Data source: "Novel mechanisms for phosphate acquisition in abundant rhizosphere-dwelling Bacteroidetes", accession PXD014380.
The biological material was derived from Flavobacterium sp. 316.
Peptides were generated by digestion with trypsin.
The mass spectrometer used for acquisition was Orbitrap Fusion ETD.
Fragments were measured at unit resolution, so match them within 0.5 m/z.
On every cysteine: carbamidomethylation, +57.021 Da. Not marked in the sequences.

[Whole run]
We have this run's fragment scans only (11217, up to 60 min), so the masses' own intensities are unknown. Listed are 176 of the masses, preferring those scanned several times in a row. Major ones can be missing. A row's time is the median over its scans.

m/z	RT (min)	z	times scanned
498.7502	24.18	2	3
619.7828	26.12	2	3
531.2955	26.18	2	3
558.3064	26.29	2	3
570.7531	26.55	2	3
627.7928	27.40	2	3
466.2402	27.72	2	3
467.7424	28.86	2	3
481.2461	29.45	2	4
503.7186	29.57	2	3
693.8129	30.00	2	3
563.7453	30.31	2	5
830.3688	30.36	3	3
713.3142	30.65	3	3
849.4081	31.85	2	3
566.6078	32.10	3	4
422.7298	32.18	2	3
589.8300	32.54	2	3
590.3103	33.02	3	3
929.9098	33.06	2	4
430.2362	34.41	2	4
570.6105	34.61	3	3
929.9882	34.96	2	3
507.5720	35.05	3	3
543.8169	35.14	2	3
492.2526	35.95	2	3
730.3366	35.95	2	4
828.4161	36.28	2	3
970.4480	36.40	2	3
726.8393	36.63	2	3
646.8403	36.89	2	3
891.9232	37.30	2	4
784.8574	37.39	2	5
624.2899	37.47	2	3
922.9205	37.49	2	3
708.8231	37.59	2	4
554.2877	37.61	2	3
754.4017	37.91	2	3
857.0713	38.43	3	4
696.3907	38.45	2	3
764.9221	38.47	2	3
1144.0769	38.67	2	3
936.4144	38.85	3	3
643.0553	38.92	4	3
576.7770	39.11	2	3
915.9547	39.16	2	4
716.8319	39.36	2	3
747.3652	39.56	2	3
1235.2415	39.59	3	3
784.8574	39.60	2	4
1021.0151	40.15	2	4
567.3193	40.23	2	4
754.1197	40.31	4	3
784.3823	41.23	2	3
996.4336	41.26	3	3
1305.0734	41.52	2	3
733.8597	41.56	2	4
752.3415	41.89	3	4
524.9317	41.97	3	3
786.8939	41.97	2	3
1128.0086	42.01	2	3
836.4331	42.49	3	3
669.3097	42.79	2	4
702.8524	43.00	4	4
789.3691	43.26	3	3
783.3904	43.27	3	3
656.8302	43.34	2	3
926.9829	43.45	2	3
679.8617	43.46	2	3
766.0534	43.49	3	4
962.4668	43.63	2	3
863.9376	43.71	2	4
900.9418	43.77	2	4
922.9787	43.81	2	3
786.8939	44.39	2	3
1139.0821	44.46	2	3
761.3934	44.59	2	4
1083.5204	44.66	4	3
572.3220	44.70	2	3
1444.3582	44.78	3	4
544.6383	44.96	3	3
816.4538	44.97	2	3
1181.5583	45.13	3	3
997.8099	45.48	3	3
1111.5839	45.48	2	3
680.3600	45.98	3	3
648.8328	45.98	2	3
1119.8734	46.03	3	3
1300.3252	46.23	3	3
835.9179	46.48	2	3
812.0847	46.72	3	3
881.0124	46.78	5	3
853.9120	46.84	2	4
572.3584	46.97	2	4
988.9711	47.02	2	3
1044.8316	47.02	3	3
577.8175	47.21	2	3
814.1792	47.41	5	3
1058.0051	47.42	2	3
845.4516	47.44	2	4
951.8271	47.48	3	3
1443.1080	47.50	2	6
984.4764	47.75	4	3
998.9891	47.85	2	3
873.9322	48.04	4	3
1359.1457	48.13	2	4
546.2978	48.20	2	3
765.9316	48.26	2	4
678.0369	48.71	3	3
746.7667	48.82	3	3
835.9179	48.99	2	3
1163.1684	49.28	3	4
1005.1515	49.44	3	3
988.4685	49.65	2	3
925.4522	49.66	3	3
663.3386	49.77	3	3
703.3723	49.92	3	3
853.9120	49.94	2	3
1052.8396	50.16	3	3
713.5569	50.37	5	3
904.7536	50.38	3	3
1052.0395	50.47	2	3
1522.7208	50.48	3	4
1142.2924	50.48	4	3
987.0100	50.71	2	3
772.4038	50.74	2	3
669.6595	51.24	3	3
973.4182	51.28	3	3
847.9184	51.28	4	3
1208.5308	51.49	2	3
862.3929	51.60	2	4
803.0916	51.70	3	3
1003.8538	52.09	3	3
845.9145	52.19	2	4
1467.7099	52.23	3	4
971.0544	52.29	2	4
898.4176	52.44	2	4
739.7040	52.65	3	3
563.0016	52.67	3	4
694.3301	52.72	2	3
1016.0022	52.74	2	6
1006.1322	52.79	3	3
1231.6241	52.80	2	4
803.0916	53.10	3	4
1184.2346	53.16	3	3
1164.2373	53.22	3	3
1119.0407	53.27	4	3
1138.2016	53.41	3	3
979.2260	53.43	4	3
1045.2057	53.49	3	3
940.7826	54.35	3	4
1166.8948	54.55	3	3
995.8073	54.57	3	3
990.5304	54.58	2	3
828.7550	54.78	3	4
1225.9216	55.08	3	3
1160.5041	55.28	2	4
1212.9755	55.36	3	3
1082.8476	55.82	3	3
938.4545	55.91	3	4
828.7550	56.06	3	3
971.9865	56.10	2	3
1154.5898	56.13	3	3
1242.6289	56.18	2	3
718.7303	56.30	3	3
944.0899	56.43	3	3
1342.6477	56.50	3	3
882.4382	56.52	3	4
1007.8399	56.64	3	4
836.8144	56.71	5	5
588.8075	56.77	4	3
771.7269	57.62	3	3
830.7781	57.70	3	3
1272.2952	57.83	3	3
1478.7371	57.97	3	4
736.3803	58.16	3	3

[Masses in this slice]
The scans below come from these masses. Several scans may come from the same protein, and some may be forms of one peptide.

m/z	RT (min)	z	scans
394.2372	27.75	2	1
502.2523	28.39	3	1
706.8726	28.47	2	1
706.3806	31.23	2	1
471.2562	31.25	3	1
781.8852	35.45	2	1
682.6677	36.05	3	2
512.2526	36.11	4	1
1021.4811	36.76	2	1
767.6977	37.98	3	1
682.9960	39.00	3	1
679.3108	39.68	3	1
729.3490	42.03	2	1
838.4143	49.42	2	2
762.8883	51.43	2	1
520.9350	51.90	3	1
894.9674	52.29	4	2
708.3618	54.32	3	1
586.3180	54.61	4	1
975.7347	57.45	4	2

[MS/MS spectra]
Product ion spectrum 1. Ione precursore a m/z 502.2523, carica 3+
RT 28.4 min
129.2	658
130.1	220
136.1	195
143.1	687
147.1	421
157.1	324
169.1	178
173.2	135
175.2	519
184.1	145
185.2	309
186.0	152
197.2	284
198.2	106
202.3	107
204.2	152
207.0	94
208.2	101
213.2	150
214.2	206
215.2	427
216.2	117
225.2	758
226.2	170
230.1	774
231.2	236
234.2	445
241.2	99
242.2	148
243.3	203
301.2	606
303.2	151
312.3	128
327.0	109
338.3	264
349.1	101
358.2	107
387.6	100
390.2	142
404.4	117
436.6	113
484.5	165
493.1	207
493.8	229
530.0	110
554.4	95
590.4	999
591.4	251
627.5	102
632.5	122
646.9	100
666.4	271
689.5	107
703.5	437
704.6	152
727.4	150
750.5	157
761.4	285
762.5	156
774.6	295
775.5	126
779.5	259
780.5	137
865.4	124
Ion assignments:
| m/z | ion |
|---|---|
| 129.2 | y1-H2O |
| 143.1 | b2 |
| 147.1 | y1 |
| 175.2 | y3^2 |
| 214.2 | b3 |
| 234.2 | y2 |
| 349.1 | y3 |
| 554.4 | y10^2 |
| 590.4 | y6 |
| 591.4 | y6 13C |
| 627.5 | b13-H2O^2 |
| 865.4 | y8 |
Interpretation: AAALANKDCGALDSK [confident, 99%]
Source protein: Aspartate ammonia-lyase (NU08_1976, A0A444W0C2, Flavobacterium anhuiense)

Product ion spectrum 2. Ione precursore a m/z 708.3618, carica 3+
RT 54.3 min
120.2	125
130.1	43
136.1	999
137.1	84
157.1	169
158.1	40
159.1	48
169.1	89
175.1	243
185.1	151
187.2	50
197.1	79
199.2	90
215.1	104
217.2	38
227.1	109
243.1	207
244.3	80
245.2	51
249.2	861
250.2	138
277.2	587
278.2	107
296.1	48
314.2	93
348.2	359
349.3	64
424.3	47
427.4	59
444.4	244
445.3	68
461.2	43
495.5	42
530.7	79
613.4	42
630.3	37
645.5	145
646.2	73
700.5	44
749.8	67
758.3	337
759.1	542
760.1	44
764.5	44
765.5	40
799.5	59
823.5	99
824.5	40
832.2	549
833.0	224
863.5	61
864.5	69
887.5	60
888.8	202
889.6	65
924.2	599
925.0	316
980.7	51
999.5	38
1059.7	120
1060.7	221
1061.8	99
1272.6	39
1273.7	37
Ion assignments:
| m/z | ion |
|---|---|
| 120.2 | imm F |
| 136.1 | imm Y |
| 157.1 | y1-H2O |
| 159.1 | imm W |
| 175.1 | y1 |
| 249.2 | a2 |
| 277.2 | b2 |
| 314.2 | y2-NH3 |
| 348.2 | b3 |
| 427.4 | y3-NH3 |
| 444.4 | y3 |
| 445.3 | y3 13C |
| 613.4 | y5-NH3 |
| 630.3 | y5 |
| 645.5 | y10^2 or b11-H2O^2 |
| 758.3 | y12^2 |
| 799.5 | y6-NH3 |
| 832.2 | y13^2 |
| 887.5 | y7 |
| 888.8 | y14^2 |
| 924.2 | y15^2 |
| 980.7 | y16^2 |
| 999.5 | y8-NH3 |
| 1272.6 | y10-NH3 |
| 1273.7 | y10-NH3 13C |
Interpretation: YLAIFPESWEAWADLRR [confident, 99%]
Source protein: Susd and RagB outer membrane lipoprotein (SAMN02927916_4016, A0ABY0M4T9, Flavobacterium anhuiense)

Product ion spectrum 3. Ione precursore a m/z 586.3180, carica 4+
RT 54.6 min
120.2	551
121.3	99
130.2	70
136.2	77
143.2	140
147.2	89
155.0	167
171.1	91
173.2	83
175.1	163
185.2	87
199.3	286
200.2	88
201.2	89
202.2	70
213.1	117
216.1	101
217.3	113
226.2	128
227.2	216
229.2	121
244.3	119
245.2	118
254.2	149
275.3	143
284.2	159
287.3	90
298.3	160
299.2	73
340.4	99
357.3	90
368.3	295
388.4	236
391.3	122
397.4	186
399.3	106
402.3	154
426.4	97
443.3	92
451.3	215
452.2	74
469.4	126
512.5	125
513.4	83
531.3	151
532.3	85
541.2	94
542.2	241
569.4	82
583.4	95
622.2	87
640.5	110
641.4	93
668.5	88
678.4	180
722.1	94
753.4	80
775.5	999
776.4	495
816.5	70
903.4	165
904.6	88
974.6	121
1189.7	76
Ion assignments:
| m/z | ion |
|---|---|
| 120.2 | imm F |
| 175.1 | y1 |
| 199.3 | a2 |
| 227.2 | b2 |
| 298.3 | b3 |
| 388.4 | y6^2 |
| 397.4 | b4 |
| 402.3 | y3 |
| 531.3 | y4 |
| 678.4 | y5 |
| 722.1 | y13^2 |
| 753.4 | b8 |
| 775.5 | y6 |
| 776.4 | y6 13C |
| 903.4 | y7 |
| 904.6 | y7 13C |
| 974.6 | y8 |
| 1189.7 | y10 |
Interpretation: IIAVLDAGFPGVNTAQPFENLR [confident, 99%]
Source protein: Por secretion system C-terminal sorting domain-containing protein (SAMN02927916_1523, A0ABY0LIW0, Flavobacterium anhuiense)

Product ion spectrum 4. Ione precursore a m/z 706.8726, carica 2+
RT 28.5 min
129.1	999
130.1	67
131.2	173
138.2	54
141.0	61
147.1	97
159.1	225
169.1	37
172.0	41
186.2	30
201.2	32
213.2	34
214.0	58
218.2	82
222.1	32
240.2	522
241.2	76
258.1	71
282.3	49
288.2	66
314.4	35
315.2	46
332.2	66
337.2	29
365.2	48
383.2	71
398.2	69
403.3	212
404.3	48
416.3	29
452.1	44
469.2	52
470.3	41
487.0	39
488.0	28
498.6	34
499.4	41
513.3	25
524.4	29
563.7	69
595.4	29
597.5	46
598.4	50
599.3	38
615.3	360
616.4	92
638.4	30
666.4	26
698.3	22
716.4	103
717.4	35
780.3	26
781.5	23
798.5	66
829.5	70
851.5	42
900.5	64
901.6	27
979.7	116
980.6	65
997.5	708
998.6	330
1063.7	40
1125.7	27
Ion assignments:
| m/z | ion |
|---|---|
| 129.1 | y1-H2O |
| 147.1 | y1 |
| 201.2 | y2-NH3 |
| 218.2 | y2 |
| 288.2 | b3 |
| 315.2 | y3-NH3 |
| 332.2 | y3 |
| 398.2 | b4-H2O |
| 403.3 | y4 |
| 404.3 | y4 13C |
| 416.3 | b4 |
| 499.4 | y10^2 |
| 513.3 | b5 |
| 615.3 | y6 |
| 616.4 | y6 13C |
| 716.4 | y7 |
| 717.4 | y7 13C |
| 798.5 | b8 |
| 829.5 | y8 |
| 900.5 | y9 |
| 901.6 | y9 13C |
| 979.7 | y10-H2O |
| 997.5 | y10 |
| 998.6 | y10 13C |
| 1125.7 | y11 |
Interpretation: SGE[+14.0157]KPALTPDANAK [unlikely, 35%]; alternatively anything else [likely, 65%]
Source protein: Bifunctional aconitate hydratase 2/2-methylisocitrate dehydratase (NU08_1187, A0A444W1I3, Flavobacterium anhuiense), if the peptide is right

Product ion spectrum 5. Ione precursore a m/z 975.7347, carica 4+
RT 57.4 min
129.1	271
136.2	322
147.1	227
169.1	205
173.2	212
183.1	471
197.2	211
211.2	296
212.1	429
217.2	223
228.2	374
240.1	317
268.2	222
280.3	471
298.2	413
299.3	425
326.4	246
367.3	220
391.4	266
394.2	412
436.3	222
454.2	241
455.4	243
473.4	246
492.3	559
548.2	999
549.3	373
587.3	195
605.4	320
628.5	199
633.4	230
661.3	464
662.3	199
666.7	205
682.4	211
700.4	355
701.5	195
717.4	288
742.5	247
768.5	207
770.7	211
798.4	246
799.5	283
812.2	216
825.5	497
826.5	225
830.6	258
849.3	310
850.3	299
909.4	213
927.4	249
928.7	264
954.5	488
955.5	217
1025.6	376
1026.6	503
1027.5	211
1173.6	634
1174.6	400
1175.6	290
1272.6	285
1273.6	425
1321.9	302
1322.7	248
Ion assignments:
| m/z | ion |
|---|---|
| 129.1 | y1-H2O |
| 136.2 | imm Y |
| 147.1 | y1 |
| 211.2 | b2-NH3 |
| 228.2 | b2 |
| 299.3 | b3 |
| 391.4 | y3 |
| 492.3 | y4 |
| 605.4 | y5 |
| 717.4 | b7 |
| 768.5 | y6 |
| 825.5 | y7 |
| 826.5 | y7 13C |
| 830.6 | b8 |
| 909.4 | b9-H2O |
| 927.4 | b9 |
| 954.5 | y8 |
| 955.5 | y8 13C |
| 1025.6 | y9 |
| 1273.6 | y22^2 |
| 1321.9 | y23^2 |
Interpretation: LNAASEMLPLSMPNWNSIHPFAPVEQAEGYITMLK [confident, 99%]
Source protein: Glycine dehydrogenase (decarboxylating) (gcvP, A0A444VWM7, Flavobacterium anhuiense)

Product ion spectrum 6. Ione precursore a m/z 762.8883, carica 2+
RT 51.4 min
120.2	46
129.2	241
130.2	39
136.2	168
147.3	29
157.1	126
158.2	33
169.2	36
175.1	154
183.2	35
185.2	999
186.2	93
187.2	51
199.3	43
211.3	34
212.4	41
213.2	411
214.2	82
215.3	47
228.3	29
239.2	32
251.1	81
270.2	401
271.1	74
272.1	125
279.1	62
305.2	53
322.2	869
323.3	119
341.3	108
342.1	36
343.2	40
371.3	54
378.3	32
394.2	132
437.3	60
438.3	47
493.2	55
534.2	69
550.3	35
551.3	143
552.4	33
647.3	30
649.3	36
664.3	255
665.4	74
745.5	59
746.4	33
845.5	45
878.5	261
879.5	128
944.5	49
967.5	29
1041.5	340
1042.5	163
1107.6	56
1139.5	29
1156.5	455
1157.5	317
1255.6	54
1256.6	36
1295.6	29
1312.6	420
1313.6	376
Ion assignments:
| m/z | ion |
|---|---|
| 120.2 | imm F |
| 136.2 | imm Y |
| 157.1 | y1-H2O |
| 175.1 | y1 |
| 185.2 | a2 |
| 213.2 | b2 |
| 270.2 | b3 |
| 305.2 | y2-NH3 |
| 322.2 | y2 |
| 341.3 | a4 |
| 437.3 | y3 |
| 534.2 | y4-NH3 |
| 551.3 | y4 |
| 552.4 | y4 13C |
| 664.3 | y5 |
| 665.4 | y5 13C |
| 745.5 | y6-H2O |
| 878.5 | y7 |
| 879.5 | y7 13C |
| 1041.5 | y8 |
| 1042.5 | y8 13C |
| 1139.5 | y9-NH3 |
| 1156.5 | y9 |
| 1157.5 | y9 13C |
| 1255.6 | y10 |
| 1256.6 | y10 13C |
| 1295.6 | y11-NH3 |
| 1312.6 | y11 |
| 1313.6 | y11 13C |
Interpretation: IVGVDYDVINDFR [confident, 99%]
Source protein: Uncharacterized protein (UN65_10190, A0AAI8CIJ8, Flavobacterium columnare)

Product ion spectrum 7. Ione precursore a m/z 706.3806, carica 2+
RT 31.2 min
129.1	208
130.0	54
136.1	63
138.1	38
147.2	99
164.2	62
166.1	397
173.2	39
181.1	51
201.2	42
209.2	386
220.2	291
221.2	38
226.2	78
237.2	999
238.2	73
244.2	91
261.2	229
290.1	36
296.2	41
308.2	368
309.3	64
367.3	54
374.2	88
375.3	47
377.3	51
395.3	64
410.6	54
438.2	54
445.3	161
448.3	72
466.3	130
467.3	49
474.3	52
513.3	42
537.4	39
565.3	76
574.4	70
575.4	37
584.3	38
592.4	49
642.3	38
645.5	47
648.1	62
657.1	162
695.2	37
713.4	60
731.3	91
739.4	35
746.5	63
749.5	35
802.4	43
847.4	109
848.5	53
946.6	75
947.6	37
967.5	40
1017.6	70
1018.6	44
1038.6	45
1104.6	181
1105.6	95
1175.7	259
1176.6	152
Ion assignments:
| m/z | ion |
|---|---|
| 129.1 | y1-H2O |
| 147.2 | y1 |
| 209.2 | a2 |
| 237.2 | b2 |
| 244.2 | y2-NH3 |
| 261.2 | y2 |
| 290.1 | b3-H2O |
| 308.2 | b3 |
| 367.3 | a4 |
| 374.2 | y3 |
| 377.3 | b4-H2O |
| 395.3 | b4 |
| 438.2 | a5 |
| 445.3 | y4 |
| 448.3 | b5-H2O |
| 466.3 | b5 |
| 467.3 | b5 13C |
| 537.4 | a6 |
| 565.3 | b6 |
| 574.4 | y5 |
| 645.5 | y6 |
| 657.1 | y13^2 |
| 739.4 | a8 |
| 746.5 | y7 |
| 749.5 | b8-H2O |
| 847.4 | y8 |
| 848.5 | y8 13C |
| 946.6 | y9 |
| 947.6 | y9 13C |
| 967.5 | b10 |
| 1017.6 | y10 |
| 1018.6 | y10 13C |
| 1038.6 | b11 |
| 1104.6 | y11 |
| 1105.6 | y11 13C |
| 1175.7 | y12 |
| 1176.6 | y12 13C |
Interpretation: VHASAVTTAEALNK [confident, 99%]
Source protein: Glycine dehydrogenase (decarboxylating) (gcvP, A0A444VWM7, Flavobacterium anhuiense)

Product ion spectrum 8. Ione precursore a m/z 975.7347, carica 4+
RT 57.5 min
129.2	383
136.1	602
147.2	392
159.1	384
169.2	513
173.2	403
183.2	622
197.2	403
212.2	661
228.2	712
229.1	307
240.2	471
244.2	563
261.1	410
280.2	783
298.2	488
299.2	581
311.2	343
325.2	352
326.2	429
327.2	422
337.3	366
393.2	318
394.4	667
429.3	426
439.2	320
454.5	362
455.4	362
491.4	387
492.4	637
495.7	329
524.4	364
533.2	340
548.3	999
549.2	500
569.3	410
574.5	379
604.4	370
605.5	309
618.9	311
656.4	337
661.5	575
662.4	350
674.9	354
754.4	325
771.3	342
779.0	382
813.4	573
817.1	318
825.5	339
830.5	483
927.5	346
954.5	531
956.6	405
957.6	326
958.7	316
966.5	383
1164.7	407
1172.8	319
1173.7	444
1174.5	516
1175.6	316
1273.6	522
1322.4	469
The same precursor as scan 5 and at about the same time. Recurring here: scan 5's b2, b3, b8, b9, y1, y4, y7 and y8.
Ion assignments:
| m/z | ion |
|---|---|
| 136.1 | imm Y |
| 147.2 | y1 |
| 159.1 | imm W |
| 228.2 | b2 |
| 299.2 | b3 |
| 492.4 | y4 |
| 825.5 | y7 |
| 830.5 | b8 |
| 927.5 | b9 |
| 954.5 | y8 |
| 966.5 | y17^2 |
Interpretation: LNAASEMLPLSMPNWNSIHPFAPVEQAEGYITMLK [probable, 90%]
Source protein: Glycine dehydrogenase (decarboxylating) (gcvP, A0A444VWM7, Flavobacterium anhuiense)

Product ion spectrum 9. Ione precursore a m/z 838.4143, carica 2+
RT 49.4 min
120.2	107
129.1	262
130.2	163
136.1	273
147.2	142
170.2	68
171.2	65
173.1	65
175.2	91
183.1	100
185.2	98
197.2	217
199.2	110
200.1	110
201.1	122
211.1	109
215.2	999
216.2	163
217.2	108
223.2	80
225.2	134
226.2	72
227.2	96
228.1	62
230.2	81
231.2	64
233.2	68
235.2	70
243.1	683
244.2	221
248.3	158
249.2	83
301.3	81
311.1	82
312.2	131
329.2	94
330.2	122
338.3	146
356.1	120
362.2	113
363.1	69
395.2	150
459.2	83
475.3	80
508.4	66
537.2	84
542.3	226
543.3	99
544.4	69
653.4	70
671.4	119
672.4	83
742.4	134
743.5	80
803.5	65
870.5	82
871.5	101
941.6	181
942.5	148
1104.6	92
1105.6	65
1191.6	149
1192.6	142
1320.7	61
Ion assignments:
| m/z | ion |
|---|---|
| 120.2 | imm F |
| 129.1 | y1-H2O |
| 136.1 | imm Y |
| 147.2 | y1 |
| 215.2 | a2 |
| 225.2 | b2-H2O |
| 230.2 | y2-H2O |
| 243.1 | b2 |
| 248.3 | y2 |
| 338.3 | b3-H2O |
| 356.1 | b3 |
| 395.2 | y3 |
| 542.3 | y4 |
| 543.3 | y4 13C |
| 653.4 | y5-H2O |
| 671.4 | y5 |
| 742.4 | y6 |
| 743.5 | y6 13C |
| 870.5 | y7 |
| 941.6 | y8 |
| 1104.6 | y9 |
| 1105.6 | y9 13C |
| 1191.6 | y10 |
| 1192.6 | y10 13C |
| 1320.7 | y11 |
Interpretation: EIIESYAQAEFFTK [confident, 99%]
Source protein: Bifunctional aconitate hydratase 2/2-methylisocitrate dehydratase (NU08_1187, A0A444W1I3, Flavobacterium anhuiense)

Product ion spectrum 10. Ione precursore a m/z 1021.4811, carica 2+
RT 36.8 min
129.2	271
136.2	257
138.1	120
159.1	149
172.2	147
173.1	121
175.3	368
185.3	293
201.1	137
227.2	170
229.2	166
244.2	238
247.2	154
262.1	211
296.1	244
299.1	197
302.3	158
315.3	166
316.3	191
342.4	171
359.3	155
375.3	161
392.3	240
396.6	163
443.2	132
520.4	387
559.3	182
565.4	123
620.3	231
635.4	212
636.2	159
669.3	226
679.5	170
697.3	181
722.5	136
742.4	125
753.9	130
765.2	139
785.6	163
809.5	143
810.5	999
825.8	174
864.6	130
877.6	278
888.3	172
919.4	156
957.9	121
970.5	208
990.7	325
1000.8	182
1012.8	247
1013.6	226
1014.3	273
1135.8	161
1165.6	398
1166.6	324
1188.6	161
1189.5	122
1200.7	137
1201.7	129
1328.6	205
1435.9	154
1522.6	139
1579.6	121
Ion assignments:
| m/z | ion |
|---|---|
| 136.2 | imm Y |
| 175.3 | y1 |
| 227.2 | b2-NH3 |
| 244.2 | b2 |
| 375.3 | y3-NH3 |
| 392.3 | y3 |
| 520.4 | b4 |
| 559.3 | b5-H2O |
| 679.5 | y6 |
| 877.6 | b7 |
| 1012.8 | precursor-H2O^2 |
| 1165.6 | y10 |
| 1166.6 | y10 13C |
| 1200.7 | b10 |
| 1201.7 | b10 13C |
| 1328.6 | y11 |
Interpretation: SRFEGHYPILYTGECGR [confident, 99%]
Source protein: Glycine dehydrogenase (decarboxylating) (gcvP, A0A444VWM7, Flavobacterium anhuiense)

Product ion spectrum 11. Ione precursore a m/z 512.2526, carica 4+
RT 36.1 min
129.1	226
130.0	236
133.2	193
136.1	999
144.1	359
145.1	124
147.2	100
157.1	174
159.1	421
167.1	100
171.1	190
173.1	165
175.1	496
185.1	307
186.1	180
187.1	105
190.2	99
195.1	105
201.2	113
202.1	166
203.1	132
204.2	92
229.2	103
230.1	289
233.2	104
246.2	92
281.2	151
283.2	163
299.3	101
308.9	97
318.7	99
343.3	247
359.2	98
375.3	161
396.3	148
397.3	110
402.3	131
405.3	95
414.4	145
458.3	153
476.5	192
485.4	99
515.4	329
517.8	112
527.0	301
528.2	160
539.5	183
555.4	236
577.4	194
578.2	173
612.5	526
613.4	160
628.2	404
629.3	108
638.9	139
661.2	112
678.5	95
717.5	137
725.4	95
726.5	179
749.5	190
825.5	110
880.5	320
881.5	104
Ion assignments:
| m/z | ion |
|---|---|
| 136.1 | imm Y |
| 175.1 | y1 |
| 202.1 | a2 |
| 229.2 | y2-NH3 |
| 230.1 | b2 |
| 246.2 | y2 |
| 343.3 | b3 |
| 359.2 | y3 |
| 396.3 | b4-H2O |
| 458.3 | y4 |
| 476.5 | y9^2 |
| 527.0 | y10^2 |
| 555.4 | y5 |
| 577.4 | y11^2 |
| 612.5 | y6 |
| 613.4 | y6 13C |
| 628.2 | y12^2 |
| 678.5 | y13^2 |
| 749.5 | y7 |
Interpretation: NDIANYTTTTSDHGPVIAR [confident, 99%]
Source protein: Por secretion system C-terminal sorting domain-containing protein (SAMN02927916_3875, A0ABY0M0V5, Flavobacterium anhuiense)

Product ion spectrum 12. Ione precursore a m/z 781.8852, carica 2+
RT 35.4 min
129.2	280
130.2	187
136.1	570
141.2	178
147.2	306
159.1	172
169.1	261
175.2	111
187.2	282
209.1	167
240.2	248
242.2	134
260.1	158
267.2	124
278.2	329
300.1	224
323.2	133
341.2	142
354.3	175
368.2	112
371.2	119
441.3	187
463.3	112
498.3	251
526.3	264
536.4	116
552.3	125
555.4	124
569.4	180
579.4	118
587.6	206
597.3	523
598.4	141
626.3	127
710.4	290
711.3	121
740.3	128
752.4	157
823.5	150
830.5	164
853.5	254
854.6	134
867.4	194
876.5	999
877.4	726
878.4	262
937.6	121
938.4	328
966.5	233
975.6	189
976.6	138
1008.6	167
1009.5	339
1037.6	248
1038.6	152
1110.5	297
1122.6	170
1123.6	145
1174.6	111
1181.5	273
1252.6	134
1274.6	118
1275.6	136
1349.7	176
Ion assignments:
| m/z | ion |
|---|---|
| 129.2 | y1-H2O |
| 136.1 | imm Y |
| 141.2 | b2-H2O |
| 147.2 | y1 |
| 159.1 | b2 |
| 242.2 | b3-H2O |
| 260.1 | b3 |
| 278.2 | y2 |
| 371.2 | b4-H2O |
| 441.3 | y3 |
| 498.3 | a5 |
| 526.3 | b5 |
| 555.4 | y4 |
| 569.4 | a6 |
| 579.4 | b6-H2O |
| 597.3 | b6 |
| 598.4 | b6 13C |
| 626.3 | y5 |
| 710.4 | b7 |
| 711.3 | b7 13C |
| 740.3 | y6 |
| 823.5 | b8 |
| 853.5 | y7 |
| 854.6 | y7 13C |
| 937.6 | b9 |
| 966.5 | y8 |
| 1008.6 | b10 |
| 1037.6 | y9 |
| 1038.6 | y9 13C |
| 1122.6 | b11 |
| 1123.6 | b11 13C |
| 1174.6 | y10 |
Interpretation: SATEHAILNANYMK [probable, 90%]
Source protein: Glycine dehydrogenase (decarboxylating) (gcvP, A0A444VWM7, Flavobacterium anhuiense)

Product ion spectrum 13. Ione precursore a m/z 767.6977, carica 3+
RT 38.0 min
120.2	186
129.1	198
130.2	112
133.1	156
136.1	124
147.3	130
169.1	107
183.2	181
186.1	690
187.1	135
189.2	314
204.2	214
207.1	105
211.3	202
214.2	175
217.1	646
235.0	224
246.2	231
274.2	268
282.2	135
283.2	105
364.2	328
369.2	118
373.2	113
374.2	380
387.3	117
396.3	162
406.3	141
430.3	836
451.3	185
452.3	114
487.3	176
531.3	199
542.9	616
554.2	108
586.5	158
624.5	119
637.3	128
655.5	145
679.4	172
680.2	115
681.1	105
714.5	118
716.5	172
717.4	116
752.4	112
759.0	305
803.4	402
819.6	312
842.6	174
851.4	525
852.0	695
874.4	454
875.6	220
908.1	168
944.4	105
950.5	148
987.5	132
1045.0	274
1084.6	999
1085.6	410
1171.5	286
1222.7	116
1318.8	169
Ion assignments:
| m/z | ion |
|---|---|
| 129.1 | y1-H2O |
| 147.3 | y1 |
| 186.1 | a2 |
| 214.2 | b2 |
| 374.2 | b3 |
| 406.3 | y4 |
| 487.3 | b4 |
| 624.5 | y6 |
| 679.4 | b6-H2O |
| 842.6 | y18-H2O^2 |
| 851.4 | y18^2 |
| 908.1 | y19^2 |
| 950.5 | y10 |
| 1222.7 | y13 |
Interpretation: NVCLIPSSAHGTNPASAAM[+15.9949]AGMK [probable, 95%]
Source protein: Glycine dehydrogenase (decarboxylating) (gcvP, A0A444VWM7, Flavobacterium anhuiense)

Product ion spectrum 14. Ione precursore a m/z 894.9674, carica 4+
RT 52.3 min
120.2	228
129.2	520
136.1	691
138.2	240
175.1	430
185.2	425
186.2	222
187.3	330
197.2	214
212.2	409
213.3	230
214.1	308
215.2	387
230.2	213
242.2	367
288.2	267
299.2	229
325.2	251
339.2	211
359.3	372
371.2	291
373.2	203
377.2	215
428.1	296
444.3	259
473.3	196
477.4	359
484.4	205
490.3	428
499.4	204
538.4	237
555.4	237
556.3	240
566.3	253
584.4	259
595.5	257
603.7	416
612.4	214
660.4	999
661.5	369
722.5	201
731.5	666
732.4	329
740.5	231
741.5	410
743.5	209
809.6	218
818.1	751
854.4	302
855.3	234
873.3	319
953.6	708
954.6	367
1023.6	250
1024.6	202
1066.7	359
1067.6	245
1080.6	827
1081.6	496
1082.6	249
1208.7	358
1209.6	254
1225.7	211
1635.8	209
Ion assignments:
| m/z | ion |
|---|---|
| 120.2 | imm F |
| 136.1 | imm Y |
| 175.1 | y1 |
| 214.1 | a2 |
| 242.2 | b2 |
| 288.2 | y2 |
| 359.3 | y3 |
| 371.2 | b3 |
| 428.1 | b7^2 |
| 473.3 | y4-NH3 |
| 477.4 | b8^2 |
| 490.3 | y4 |
| 499.4 | b4 |
| 584.4 | b10^2 |
| 660.4 | y6 |
| 661.5 | y6 13C |
| 731.5 | y7 |
| 732.4 | y7 13C |
| 740.5 | b6 |
| 818.1 | y16^2 |
| 854.4 | b7 |
| 953.6 | b8 |
| 954.6 | b8 13C |
| 1023.6 | y9 |
| 1024.6 | y9 13C |
| 1066.7 | b9 |
| 1067.6 | b9 13C |
| 1080.6 | y10 |
| 1081.6 | y10 13C |
| 1208.7 | y11 |
| 1209.6 | y11 13C |
Interpretation: KLEQQLNVITGFAGTTLQPNSGAQGEYAGLMAIR [confident, 99%]
Source protein: Glycine dehydrogenase (decarboxylating) (gcvP, A0A444VWM7, Flavobacterium anhuiense)

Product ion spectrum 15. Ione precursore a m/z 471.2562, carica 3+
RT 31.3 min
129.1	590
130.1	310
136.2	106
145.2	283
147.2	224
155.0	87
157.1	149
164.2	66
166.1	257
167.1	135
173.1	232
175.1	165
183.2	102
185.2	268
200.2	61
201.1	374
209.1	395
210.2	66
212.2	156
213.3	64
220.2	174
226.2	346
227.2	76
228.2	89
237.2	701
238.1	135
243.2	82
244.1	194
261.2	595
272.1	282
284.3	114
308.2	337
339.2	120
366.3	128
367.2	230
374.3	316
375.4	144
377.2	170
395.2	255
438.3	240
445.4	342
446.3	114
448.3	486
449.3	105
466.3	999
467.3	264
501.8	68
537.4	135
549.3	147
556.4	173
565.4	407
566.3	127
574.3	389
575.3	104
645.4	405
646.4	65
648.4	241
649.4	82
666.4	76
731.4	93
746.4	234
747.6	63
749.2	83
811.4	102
The same neutral mass as scan 7, in a different charge state and at about the same time. Shared peaks include scan 7's b6, y1, y2, y3, y4, y5, y6 and y7.
Ion assignments:
| m/z | ion |
|---|---|
| 129.1 | y1-H2O |
| 147.2 | y1 |
| 209.1 | a2 |
| 237.2 | b2 |
| 243.2 | y2-H2O |
| 244.1 | y2-NH3 |
| 261.2 | y2 |
| 308.2 | b3 |
| 367.2 | a4 |
| 374.3 | y3 |
| 377.2 | b4-H2O |
| 395.2 | b4 |
| 438.3 | a5 or y13^3 |
| 445.4 | y4 |
| 446.3 | y4 13C |
| 448.3 | b5-H2O |
| 449.3 | b5-H2O 13C |
| 466.3 | b5 |
| 467.3 | b5 13C |
| 537.4 | a6 |
| 565.4 | b6 |
| 566.3 | b6 13C |
| 574.3 | y5 |
| 575.3 | y5 13C |
| 645.4 | y6 |
| 646.4 | y6 13C |
| 666.4 | b7 |
| 746.4 | y7 |
| 747.6 | y7 13C |
Interpretation: VHASAVTTAEALNK [confident, 99%]
Source protein: Glycine dehydrogenase (decarboxylating) (gcvP, A0A444VWM7, Flavobacterium anhuiense)

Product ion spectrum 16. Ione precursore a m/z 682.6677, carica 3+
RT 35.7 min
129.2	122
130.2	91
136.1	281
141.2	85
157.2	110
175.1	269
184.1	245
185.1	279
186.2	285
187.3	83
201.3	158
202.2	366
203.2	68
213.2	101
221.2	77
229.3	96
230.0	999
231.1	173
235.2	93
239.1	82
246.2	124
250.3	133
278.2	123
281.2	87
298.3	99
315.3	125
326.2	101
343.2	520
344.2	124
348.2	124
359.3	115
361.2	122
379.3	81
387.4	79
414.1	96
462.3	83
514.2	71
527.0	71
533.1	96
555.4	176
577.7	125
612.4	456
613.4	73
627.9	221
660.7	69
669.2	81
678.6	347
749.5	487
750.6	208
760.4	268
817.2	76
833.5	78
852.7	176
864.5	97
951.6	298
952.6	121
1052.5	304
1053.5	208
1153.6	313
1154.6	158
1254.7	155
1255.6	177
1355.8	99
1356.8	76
The same neutral mass as scan 11, in a different charge state and at about the same time. Recurring here: scan 11's y3, y5, y6, y7, y10^2, y11^2, y12^2 and y13^2.
Ion assignments:
| m/z | ion |
|---|---|
| 136.1 | imm Y |
| 157.2 | y1-H2O |
| 175.1 | y1 |
| 202.2 | a2 |
| 213.2 | b2-NH3 |
| 230.0 | b2 |
| 246.2 | y2 |
| 278.2 | y5^2 |
| 326.2 | b3-NH3 |
| 343.2 | b3 |
| 359.3 | y3 |
| 414.1 | b4 |
| 527.0 | y10^2 |
| 555.4 | y5 |
| 577.7 | y11^2 |
| 612.4 | y6 |
| 613.4 | y6 13C |
| 627.9 | y12^2 |
| 678.6 | y13^2 |
| 749.5 | y7 |
| 750.6 | y7 13C |
| 760.4 | y14^2 |
| 817.2 | y15^2 |
| 852.7 | y16^2 |
| 864.5 | y8 |
| 951.6 | y9 |
| 952.6 | y9 13C |
| 1052.5 | y10 |
| 1053.5 | y10 13C |
| 1153.6 | y11 |
| 1154.6 | y11 13C |
| 1254.7 | y12 |
| 1355.8 | y13 |
| 1356.8 | y13 13C |
Interpretation: NDIANYTTTTSDHGPVIAR [confident, 99%]
Source protein: Por secretion system C-terminal sorting domain-containing protein (SAMN02927916_3875, A0ABY0M0V5, Flavobacterium anhuiense)

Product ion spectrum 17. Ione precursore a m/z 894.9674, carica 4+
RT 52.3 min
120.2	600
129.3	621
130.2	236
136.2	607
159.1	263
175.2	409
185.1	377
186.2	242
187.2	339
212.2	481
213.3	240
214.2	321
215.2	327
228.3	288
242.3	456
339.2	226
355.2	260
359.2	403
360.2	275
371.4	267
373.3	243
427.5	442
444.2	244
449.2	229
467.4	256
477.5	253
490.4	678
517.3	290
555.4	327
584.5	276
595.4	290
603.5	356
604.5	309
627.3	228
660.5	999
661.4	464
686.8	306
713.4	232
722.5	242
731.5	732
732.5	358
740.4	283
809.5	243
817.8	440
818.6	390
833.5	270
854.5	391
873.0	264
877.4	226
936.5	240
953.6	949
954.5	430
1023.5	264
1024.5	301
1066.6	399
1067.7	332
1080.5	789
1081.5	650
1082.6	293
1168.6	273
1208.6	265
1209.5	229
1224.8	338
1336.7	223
Same precursor as scan 14 and at about the same time. Recurring here: scan 14's y1, y3, y4, y6, y7, y9, y10 and y11.
Ion assignments:
| m/z | ion |
|---|---|
| 120.2 | imm F |
| 136.2 | imm Y |
| 175.2 | y1 |
| 214.2 | a2 |
| 242.3 | b2 |
| 359.2 | y3 |
| 477.5 | b8^2 |
| 490.4 | y4 |
| 584.5 | b10^2 |
| 603.5 | y5 |
| 627.3 | b5 |
| 660.5 | y6 |
| 661.4 | y6 13C |
| 686.8 | b12^2 |
| 731.5 | y7 |
| 732.5 | y7 13C |
| 740.4 | b6 |
| 854.5 | b7 |
| 873.0 | y17-H2O^2 |
| 877.4 | y8-NH3 |
| 936.5 | b8-NH3 |
| 953.6 | b8 |
| 954.5 | b8 13C |
| 1023.5 | y9 |
| 1066.6 | b9 |
| 1067.7 | b9 13C |
| 1080.5 | y10 |
| 1081.5 | y10 13C |
| 1208.6 | y11 |
| 1209.5 | y11 13C |
| 1224.8 | b11 |
| 1336.7 | y13 |
Interpretation: KLEQQLNVITGFAGTTLQPNSGAQGEYAGLMAIR [confident, 99%]
Source protein: Glycine dehydrogenase (decarboxylating) (gcvP, A0A444VWM7, Flavobacterium anhuiense)

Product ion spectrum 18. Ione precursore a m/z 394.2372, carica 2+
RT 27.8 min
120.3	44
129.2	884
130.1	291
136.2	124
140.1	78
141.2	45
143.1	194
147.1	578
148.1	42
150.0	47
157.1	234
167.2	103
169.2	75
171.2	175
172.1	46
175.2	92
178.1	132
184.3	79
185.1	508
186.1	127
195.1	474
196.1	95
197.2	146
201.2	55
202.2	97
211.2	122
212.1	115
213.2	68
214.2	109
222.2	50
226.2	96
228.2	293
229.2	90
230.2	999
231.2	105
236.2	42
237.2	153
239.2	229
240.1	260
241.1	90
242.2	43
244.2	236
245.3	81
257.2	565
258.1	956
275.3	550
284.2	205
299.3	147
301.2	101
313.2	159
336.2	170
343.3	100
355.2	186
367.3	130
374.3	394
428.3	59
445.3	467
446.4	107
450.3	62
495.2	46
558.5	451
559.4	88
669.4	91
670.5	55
Ion assignments:
| m/z | ion |
|---|---|
| 129.2 | y1-H2O |
| 147.1 | y1 |
| 202.2 | a2 |
| 230.2 | b2 |
| 257.2 | y2-H2O |
| 275.3 | y2 |
| 343.3 | b3 |
| 374.3 | y3 |
| 428.3 | y4-NH3 |
| 445.3 | y4 |
| 446.4 | y4 13C |
| 495.2 | b5-H2O |
| 558.5 | y5 |
| 559.4 | y5 13C |
| 669.4 | y6-NH3 |
Interpretation: TQIAVQK [probable, 85%]; alternatively anything else [unlikely, 15%]
Source protein: Susd and RagB outer membrane lipoprotein (SAMN02927916_4016, A0ABY0M4T9, Flavobacterium anhuiense)

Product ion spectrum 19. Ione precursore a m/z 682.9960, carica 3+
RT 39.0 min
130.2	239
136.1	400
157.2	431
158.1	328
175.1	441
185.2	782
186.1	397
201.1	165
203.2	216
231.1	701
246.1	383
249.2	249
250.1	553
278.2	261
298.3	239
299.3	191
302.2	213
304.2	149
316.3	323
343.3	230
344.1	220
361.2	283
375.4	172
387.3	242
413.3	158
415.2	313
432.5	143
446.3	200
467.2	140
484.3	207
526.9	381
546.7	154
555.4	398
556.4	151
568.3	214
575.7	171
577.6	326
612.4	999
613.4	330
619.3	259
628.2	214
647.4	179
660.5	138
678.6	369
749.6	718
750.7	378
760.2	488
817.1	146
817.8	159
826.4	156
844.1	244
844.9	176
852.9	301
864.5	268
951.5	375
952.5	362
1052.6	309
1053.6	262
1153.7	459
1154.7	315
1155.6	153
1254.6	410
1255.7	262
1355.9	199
Compared with scan 11, this peptide measures about 0.98 Da heavier. The peaks in common include scan 11's y2, y5, y6, y7, y10^2, y11^2, y12^2 and y13^2.
Ion assignments:
| m/z | ion |
|---|---|
| 136.1 | imm Y |
| 157.2 | y1-H2O |
| 175.1 | y1 |
| 231.1 | b2 |
| 246.1 | y2 |
| 278.2 | y5^2 |
| 316.3 | a3 |
| 375.4 | y7^2 |
| 415.2 | b4 |
| 467.2 | y9-H2O^2 |
| 526.9 | y10^2 |
| 555.4 | y5 |
| 556.4 | y5 13C |
| 577.6 | y11^2 |
| 612.4 | y6 |
| 613.4 | y6 13C |
| 628.2 | y12^2 |
| 678.6 | y13^2 |
| 749.6 | y7 |
| 750.7 | y7 13C |
| 760.2 | y14^2 |
| 817.1 | y15^2 |
| 852.9 | y16^2 |
| 864.5 | y8 |
| 951.5 | y9 |
| 1052.6 | y10 |
| 1053.6 | y10 13C |
| 1153.7 | y11 |
| 1154.7 | y11 13C |
| 1254.6 | y12 |
| 1255.7 | y12 13C |
Interpretation: N[+0.9840]DIANYTTTTSDHGPVIAR [probable, 95%]
Source protein: Por secretion system C-terminal sorting domain-containing protein (SAMN02927916_3875, A0ABY0M0V5, Flavobacterium anhuiense)

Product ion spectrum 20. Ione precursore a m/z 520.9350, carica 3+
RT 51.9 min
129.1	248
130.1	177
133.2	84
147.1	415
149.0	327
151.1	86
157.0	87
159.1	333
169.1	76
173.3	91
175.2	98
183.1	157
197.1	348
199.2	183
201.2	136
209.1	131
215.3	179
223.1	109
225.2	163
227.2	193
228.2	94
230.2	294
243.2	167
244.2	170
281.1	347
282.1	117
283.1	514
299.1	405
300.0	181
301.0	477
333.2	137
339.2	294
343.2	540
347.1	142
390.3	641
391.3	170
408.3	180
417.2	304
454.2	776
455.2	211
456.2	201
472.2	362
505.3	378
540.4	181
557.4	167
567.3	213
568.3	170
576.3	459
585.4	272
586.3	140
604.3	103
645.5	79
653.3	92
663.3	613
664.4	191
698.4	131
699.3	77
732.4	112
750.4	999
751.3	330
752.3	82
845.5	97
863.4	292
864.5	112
Ion assignments:
| m/z | ion |
|---|---|
| 129.1 | y1-H2O |
| 147.1 | y1 |
| 159.1 | imm W |
| 243.2 | b2 |
| 333.2 | y2 |
| 339.2 | b3-H2O |
| 390.3 | y3 |
| 391.3 | y3 13C |
| 454.2 | b4-H2O |
| 472.2 | b4 |
| 505.3 | y4 |
| 557.4 | a5 |
| 567.3 | b5-H2O |
| 576.3 | y5 |
| 585.4 | b5 |
| 645.5 | y6-H2O |
| 663.3 | y6 |
| 664.4 | y6 13C |
| 698.4 | b6 |
| 699.3 | b6 13C |
| 750.4 | y7 |
| 751.3 | y7 13C |
| 863.4 | y8 |
| 864.5 | y8 13C |
Interpretation: ELNDLLLSSADGWK [confident, 99%]
Source protein: DUF4302 domain-containing protein (SAMN02927916_2060, A0ABY0LR07, Flavobacterium anhuiense)

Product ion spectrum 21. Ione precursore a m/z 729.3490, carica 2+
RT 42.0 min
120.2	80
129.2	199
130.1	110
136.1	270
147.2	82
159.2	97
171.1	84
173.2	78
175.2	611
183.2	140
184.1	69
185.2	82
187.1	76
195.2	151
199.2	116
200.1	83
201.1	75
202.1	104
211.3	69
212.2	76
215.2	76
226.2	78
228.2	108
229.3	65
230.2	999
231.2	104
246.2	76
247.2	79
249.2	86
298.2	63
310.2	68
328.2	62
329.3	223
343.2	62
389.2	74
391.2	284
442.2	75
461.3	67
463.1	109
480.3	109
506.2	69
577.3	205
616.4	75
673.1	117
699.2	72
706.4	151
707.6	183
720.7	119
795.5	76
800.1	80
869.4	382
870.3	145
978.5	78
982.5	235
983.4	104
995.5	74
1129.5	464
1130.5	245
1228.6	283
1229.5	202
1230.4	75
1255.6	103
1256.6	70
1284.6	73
Ion assignments: -
Interpretation: not identified

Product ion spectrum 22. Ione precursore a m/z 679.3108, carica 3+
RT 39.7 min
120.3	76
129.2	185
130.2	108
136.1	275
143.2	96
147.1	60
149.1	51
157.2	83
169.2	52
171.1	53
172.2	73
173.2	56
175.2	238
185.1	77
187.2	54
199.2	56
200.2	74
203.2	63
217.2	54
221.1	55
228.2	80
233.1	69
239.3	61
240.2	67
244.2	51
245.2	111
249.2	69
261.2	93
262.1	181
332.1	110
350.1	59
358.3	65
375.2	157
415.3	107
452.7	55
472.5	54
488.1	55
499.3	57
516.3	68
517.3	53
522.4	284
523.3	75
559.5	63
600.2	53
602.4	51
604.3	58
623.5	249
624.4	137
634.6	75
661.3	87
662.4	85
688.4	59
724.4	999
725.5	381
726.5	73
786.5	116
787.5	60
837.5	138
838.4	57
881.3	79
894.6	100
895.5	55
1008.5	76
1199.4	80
Ion assignments:
| m/z | ion |
|---|---|
| 120.3 | imm F |
| 136.1 | imm Y |
| 157.2 | y1-H2O |
| 175.2 | y1 |
| 244.2 | y2-H2O |
| 245.2 | y2-NH3 |
| 261.2 | b2-NH3 |
| 262.1 | y2 |
| 358.3 | y3-NH3 |
| 375.2 | y3 |
| 415.3 | b3 |
| 499.3 | b4-NH3 |
| 516.3 | b4 |
| 522.4 | y4 |
| 523.3 | y4 13C |
| 600.2 | b10^2 |
| 623.5 | y5 |
| 661.3 | b5-H2O |
| 724.4 | y6 |
| 725.5 | y6 13C |
| 837.5 | y7 |
| 838.4 | y7 13C |
| 881.3 | b7 |
| 894.6 | y8 |
| 895.5 | y8 13C |
| 1008.5 | y9 |
| 1199.4 | b10 |
Interpretation: YNHTYSDM[+15.9949]NGITTFISR [confident, 99%]
Source protein: Por secretion system C-terminal sorting domain-containing protein (SAMN02927916_1523, A0ABY0LIW0, Flavobacterium anhuiense)

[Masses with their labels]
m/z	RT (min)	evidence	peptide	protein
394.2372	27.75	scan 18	TQIAVQK	Susd and RagB outer membrane lipoprotein (A0ABY0M4T9)
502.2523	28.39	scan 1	AAALANKDCGALDSK	Aspartate ammonia-lyase (A0A444W0C2)
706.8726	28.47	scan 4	SGE[+14.0157]KPALTPDANAK (only a guess)	Bifunctional aconitate hydratase 2/2-methylisocitrate dehydratase (A0A444W1I3), if the peptide is right
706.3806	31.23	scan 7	VHASAVTTAEALNK	gcvP
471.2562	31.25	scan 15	VHASAVTTAEALNK	gcvP
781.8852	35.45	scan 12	SATEHAILNANYMK	gcvP
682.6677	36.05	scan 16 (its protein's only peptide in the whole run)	NDIANYTTTTSDHGPVIAR	Por secretion system C-terminal sorting domain-containing protein (A0ABY0M0V5) (rests on one peptide)
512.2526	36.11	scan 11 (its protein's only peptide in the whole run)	NDIANYTTTTSDHGPVIAR	Por secretion system C-terminal sorting domain-containing protein (A0ABY0M0V5) (rests on one peptide)
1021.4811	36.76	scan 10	SRFEGHYPILYTGECGR	gcvP
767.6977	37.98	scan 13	NVCLIPSSAHGTNPASAAM[+15.9949]AGMK	gcvP
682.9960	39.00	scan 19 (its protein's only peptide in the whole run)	N[+0.9840]DIANYTTTTSDHGPVIAR	Por secretion system C-terminal sorting domain-containing protein (A0ABY0M0V5) (rests on one peptide)
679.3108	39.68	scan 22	YNHTYSDM[+15.9949]NGITTFISR	Por secretion system C-terminal sorting domain-containing protein (A0ABY0LIW0)
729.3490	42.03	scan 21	unlabelled	-
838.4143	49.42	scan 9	EIIESYAQAEFFTK	Bifunctional aconitate hydratase 2/2-methylisocitrate dehydratase (A0A444W1I3)
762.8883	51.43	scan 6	IVGVDYDVINDFR	Uncharacterized protein (A0AAI8CIJ8)
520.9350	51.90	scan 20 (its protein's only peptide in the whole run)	ELNDLLLSSADGWK	DUF4302 domain-containing protein (A0ABY0LR07) (rests on one peptide)
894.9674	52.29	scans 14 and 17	KLEQQLNVITGFAGTTLQPNSGAQGEYAGLMAIR	gcvP
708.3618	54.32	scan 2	YLAIFPESWEAWADLRR	Susd and RagB outer membrane lipoprotein (A0ABY0M4T9)
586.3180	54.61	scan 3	IIAVLDAGFPGVNTAQPFENLR	Por secretion system C-terminal sorting domain-containing protein (A0ABY0LIW0)
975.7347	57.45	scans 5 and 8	LNAASEMLPLSMPNWNSIHPFAPVEQAEGYITMLK	gcvP

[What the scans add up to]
- Scans 2 and 18: 2 peptides of Susd and RagB outer membrane lipoprotein (SAMN02927916_4016, A0ABY0M4T9, Flavobacterium anhuiense). These scans cover residues 442-465 of its 528 residues.
- Scans 3 and 22: 2 peptides of Por secretion system C-terminal sorting domain-containing protein (SAMN02927916_1523, A0ABY0LIW0, Flavobacterium anhuiense). These scans cover residues 172-193 and 291-307 of its 535 residues.
- Scans 5, 7, 8, 10, 12, 13, 14, 15 and 17: 6 peptides of Glycine dehydrogenase (decarboxylating) (gcvP, A0A444VWM7, Flavobacterium anhuiense). These scans cover residues 360-373, 508-576, 588-610 and 771-801 of its 949 residues.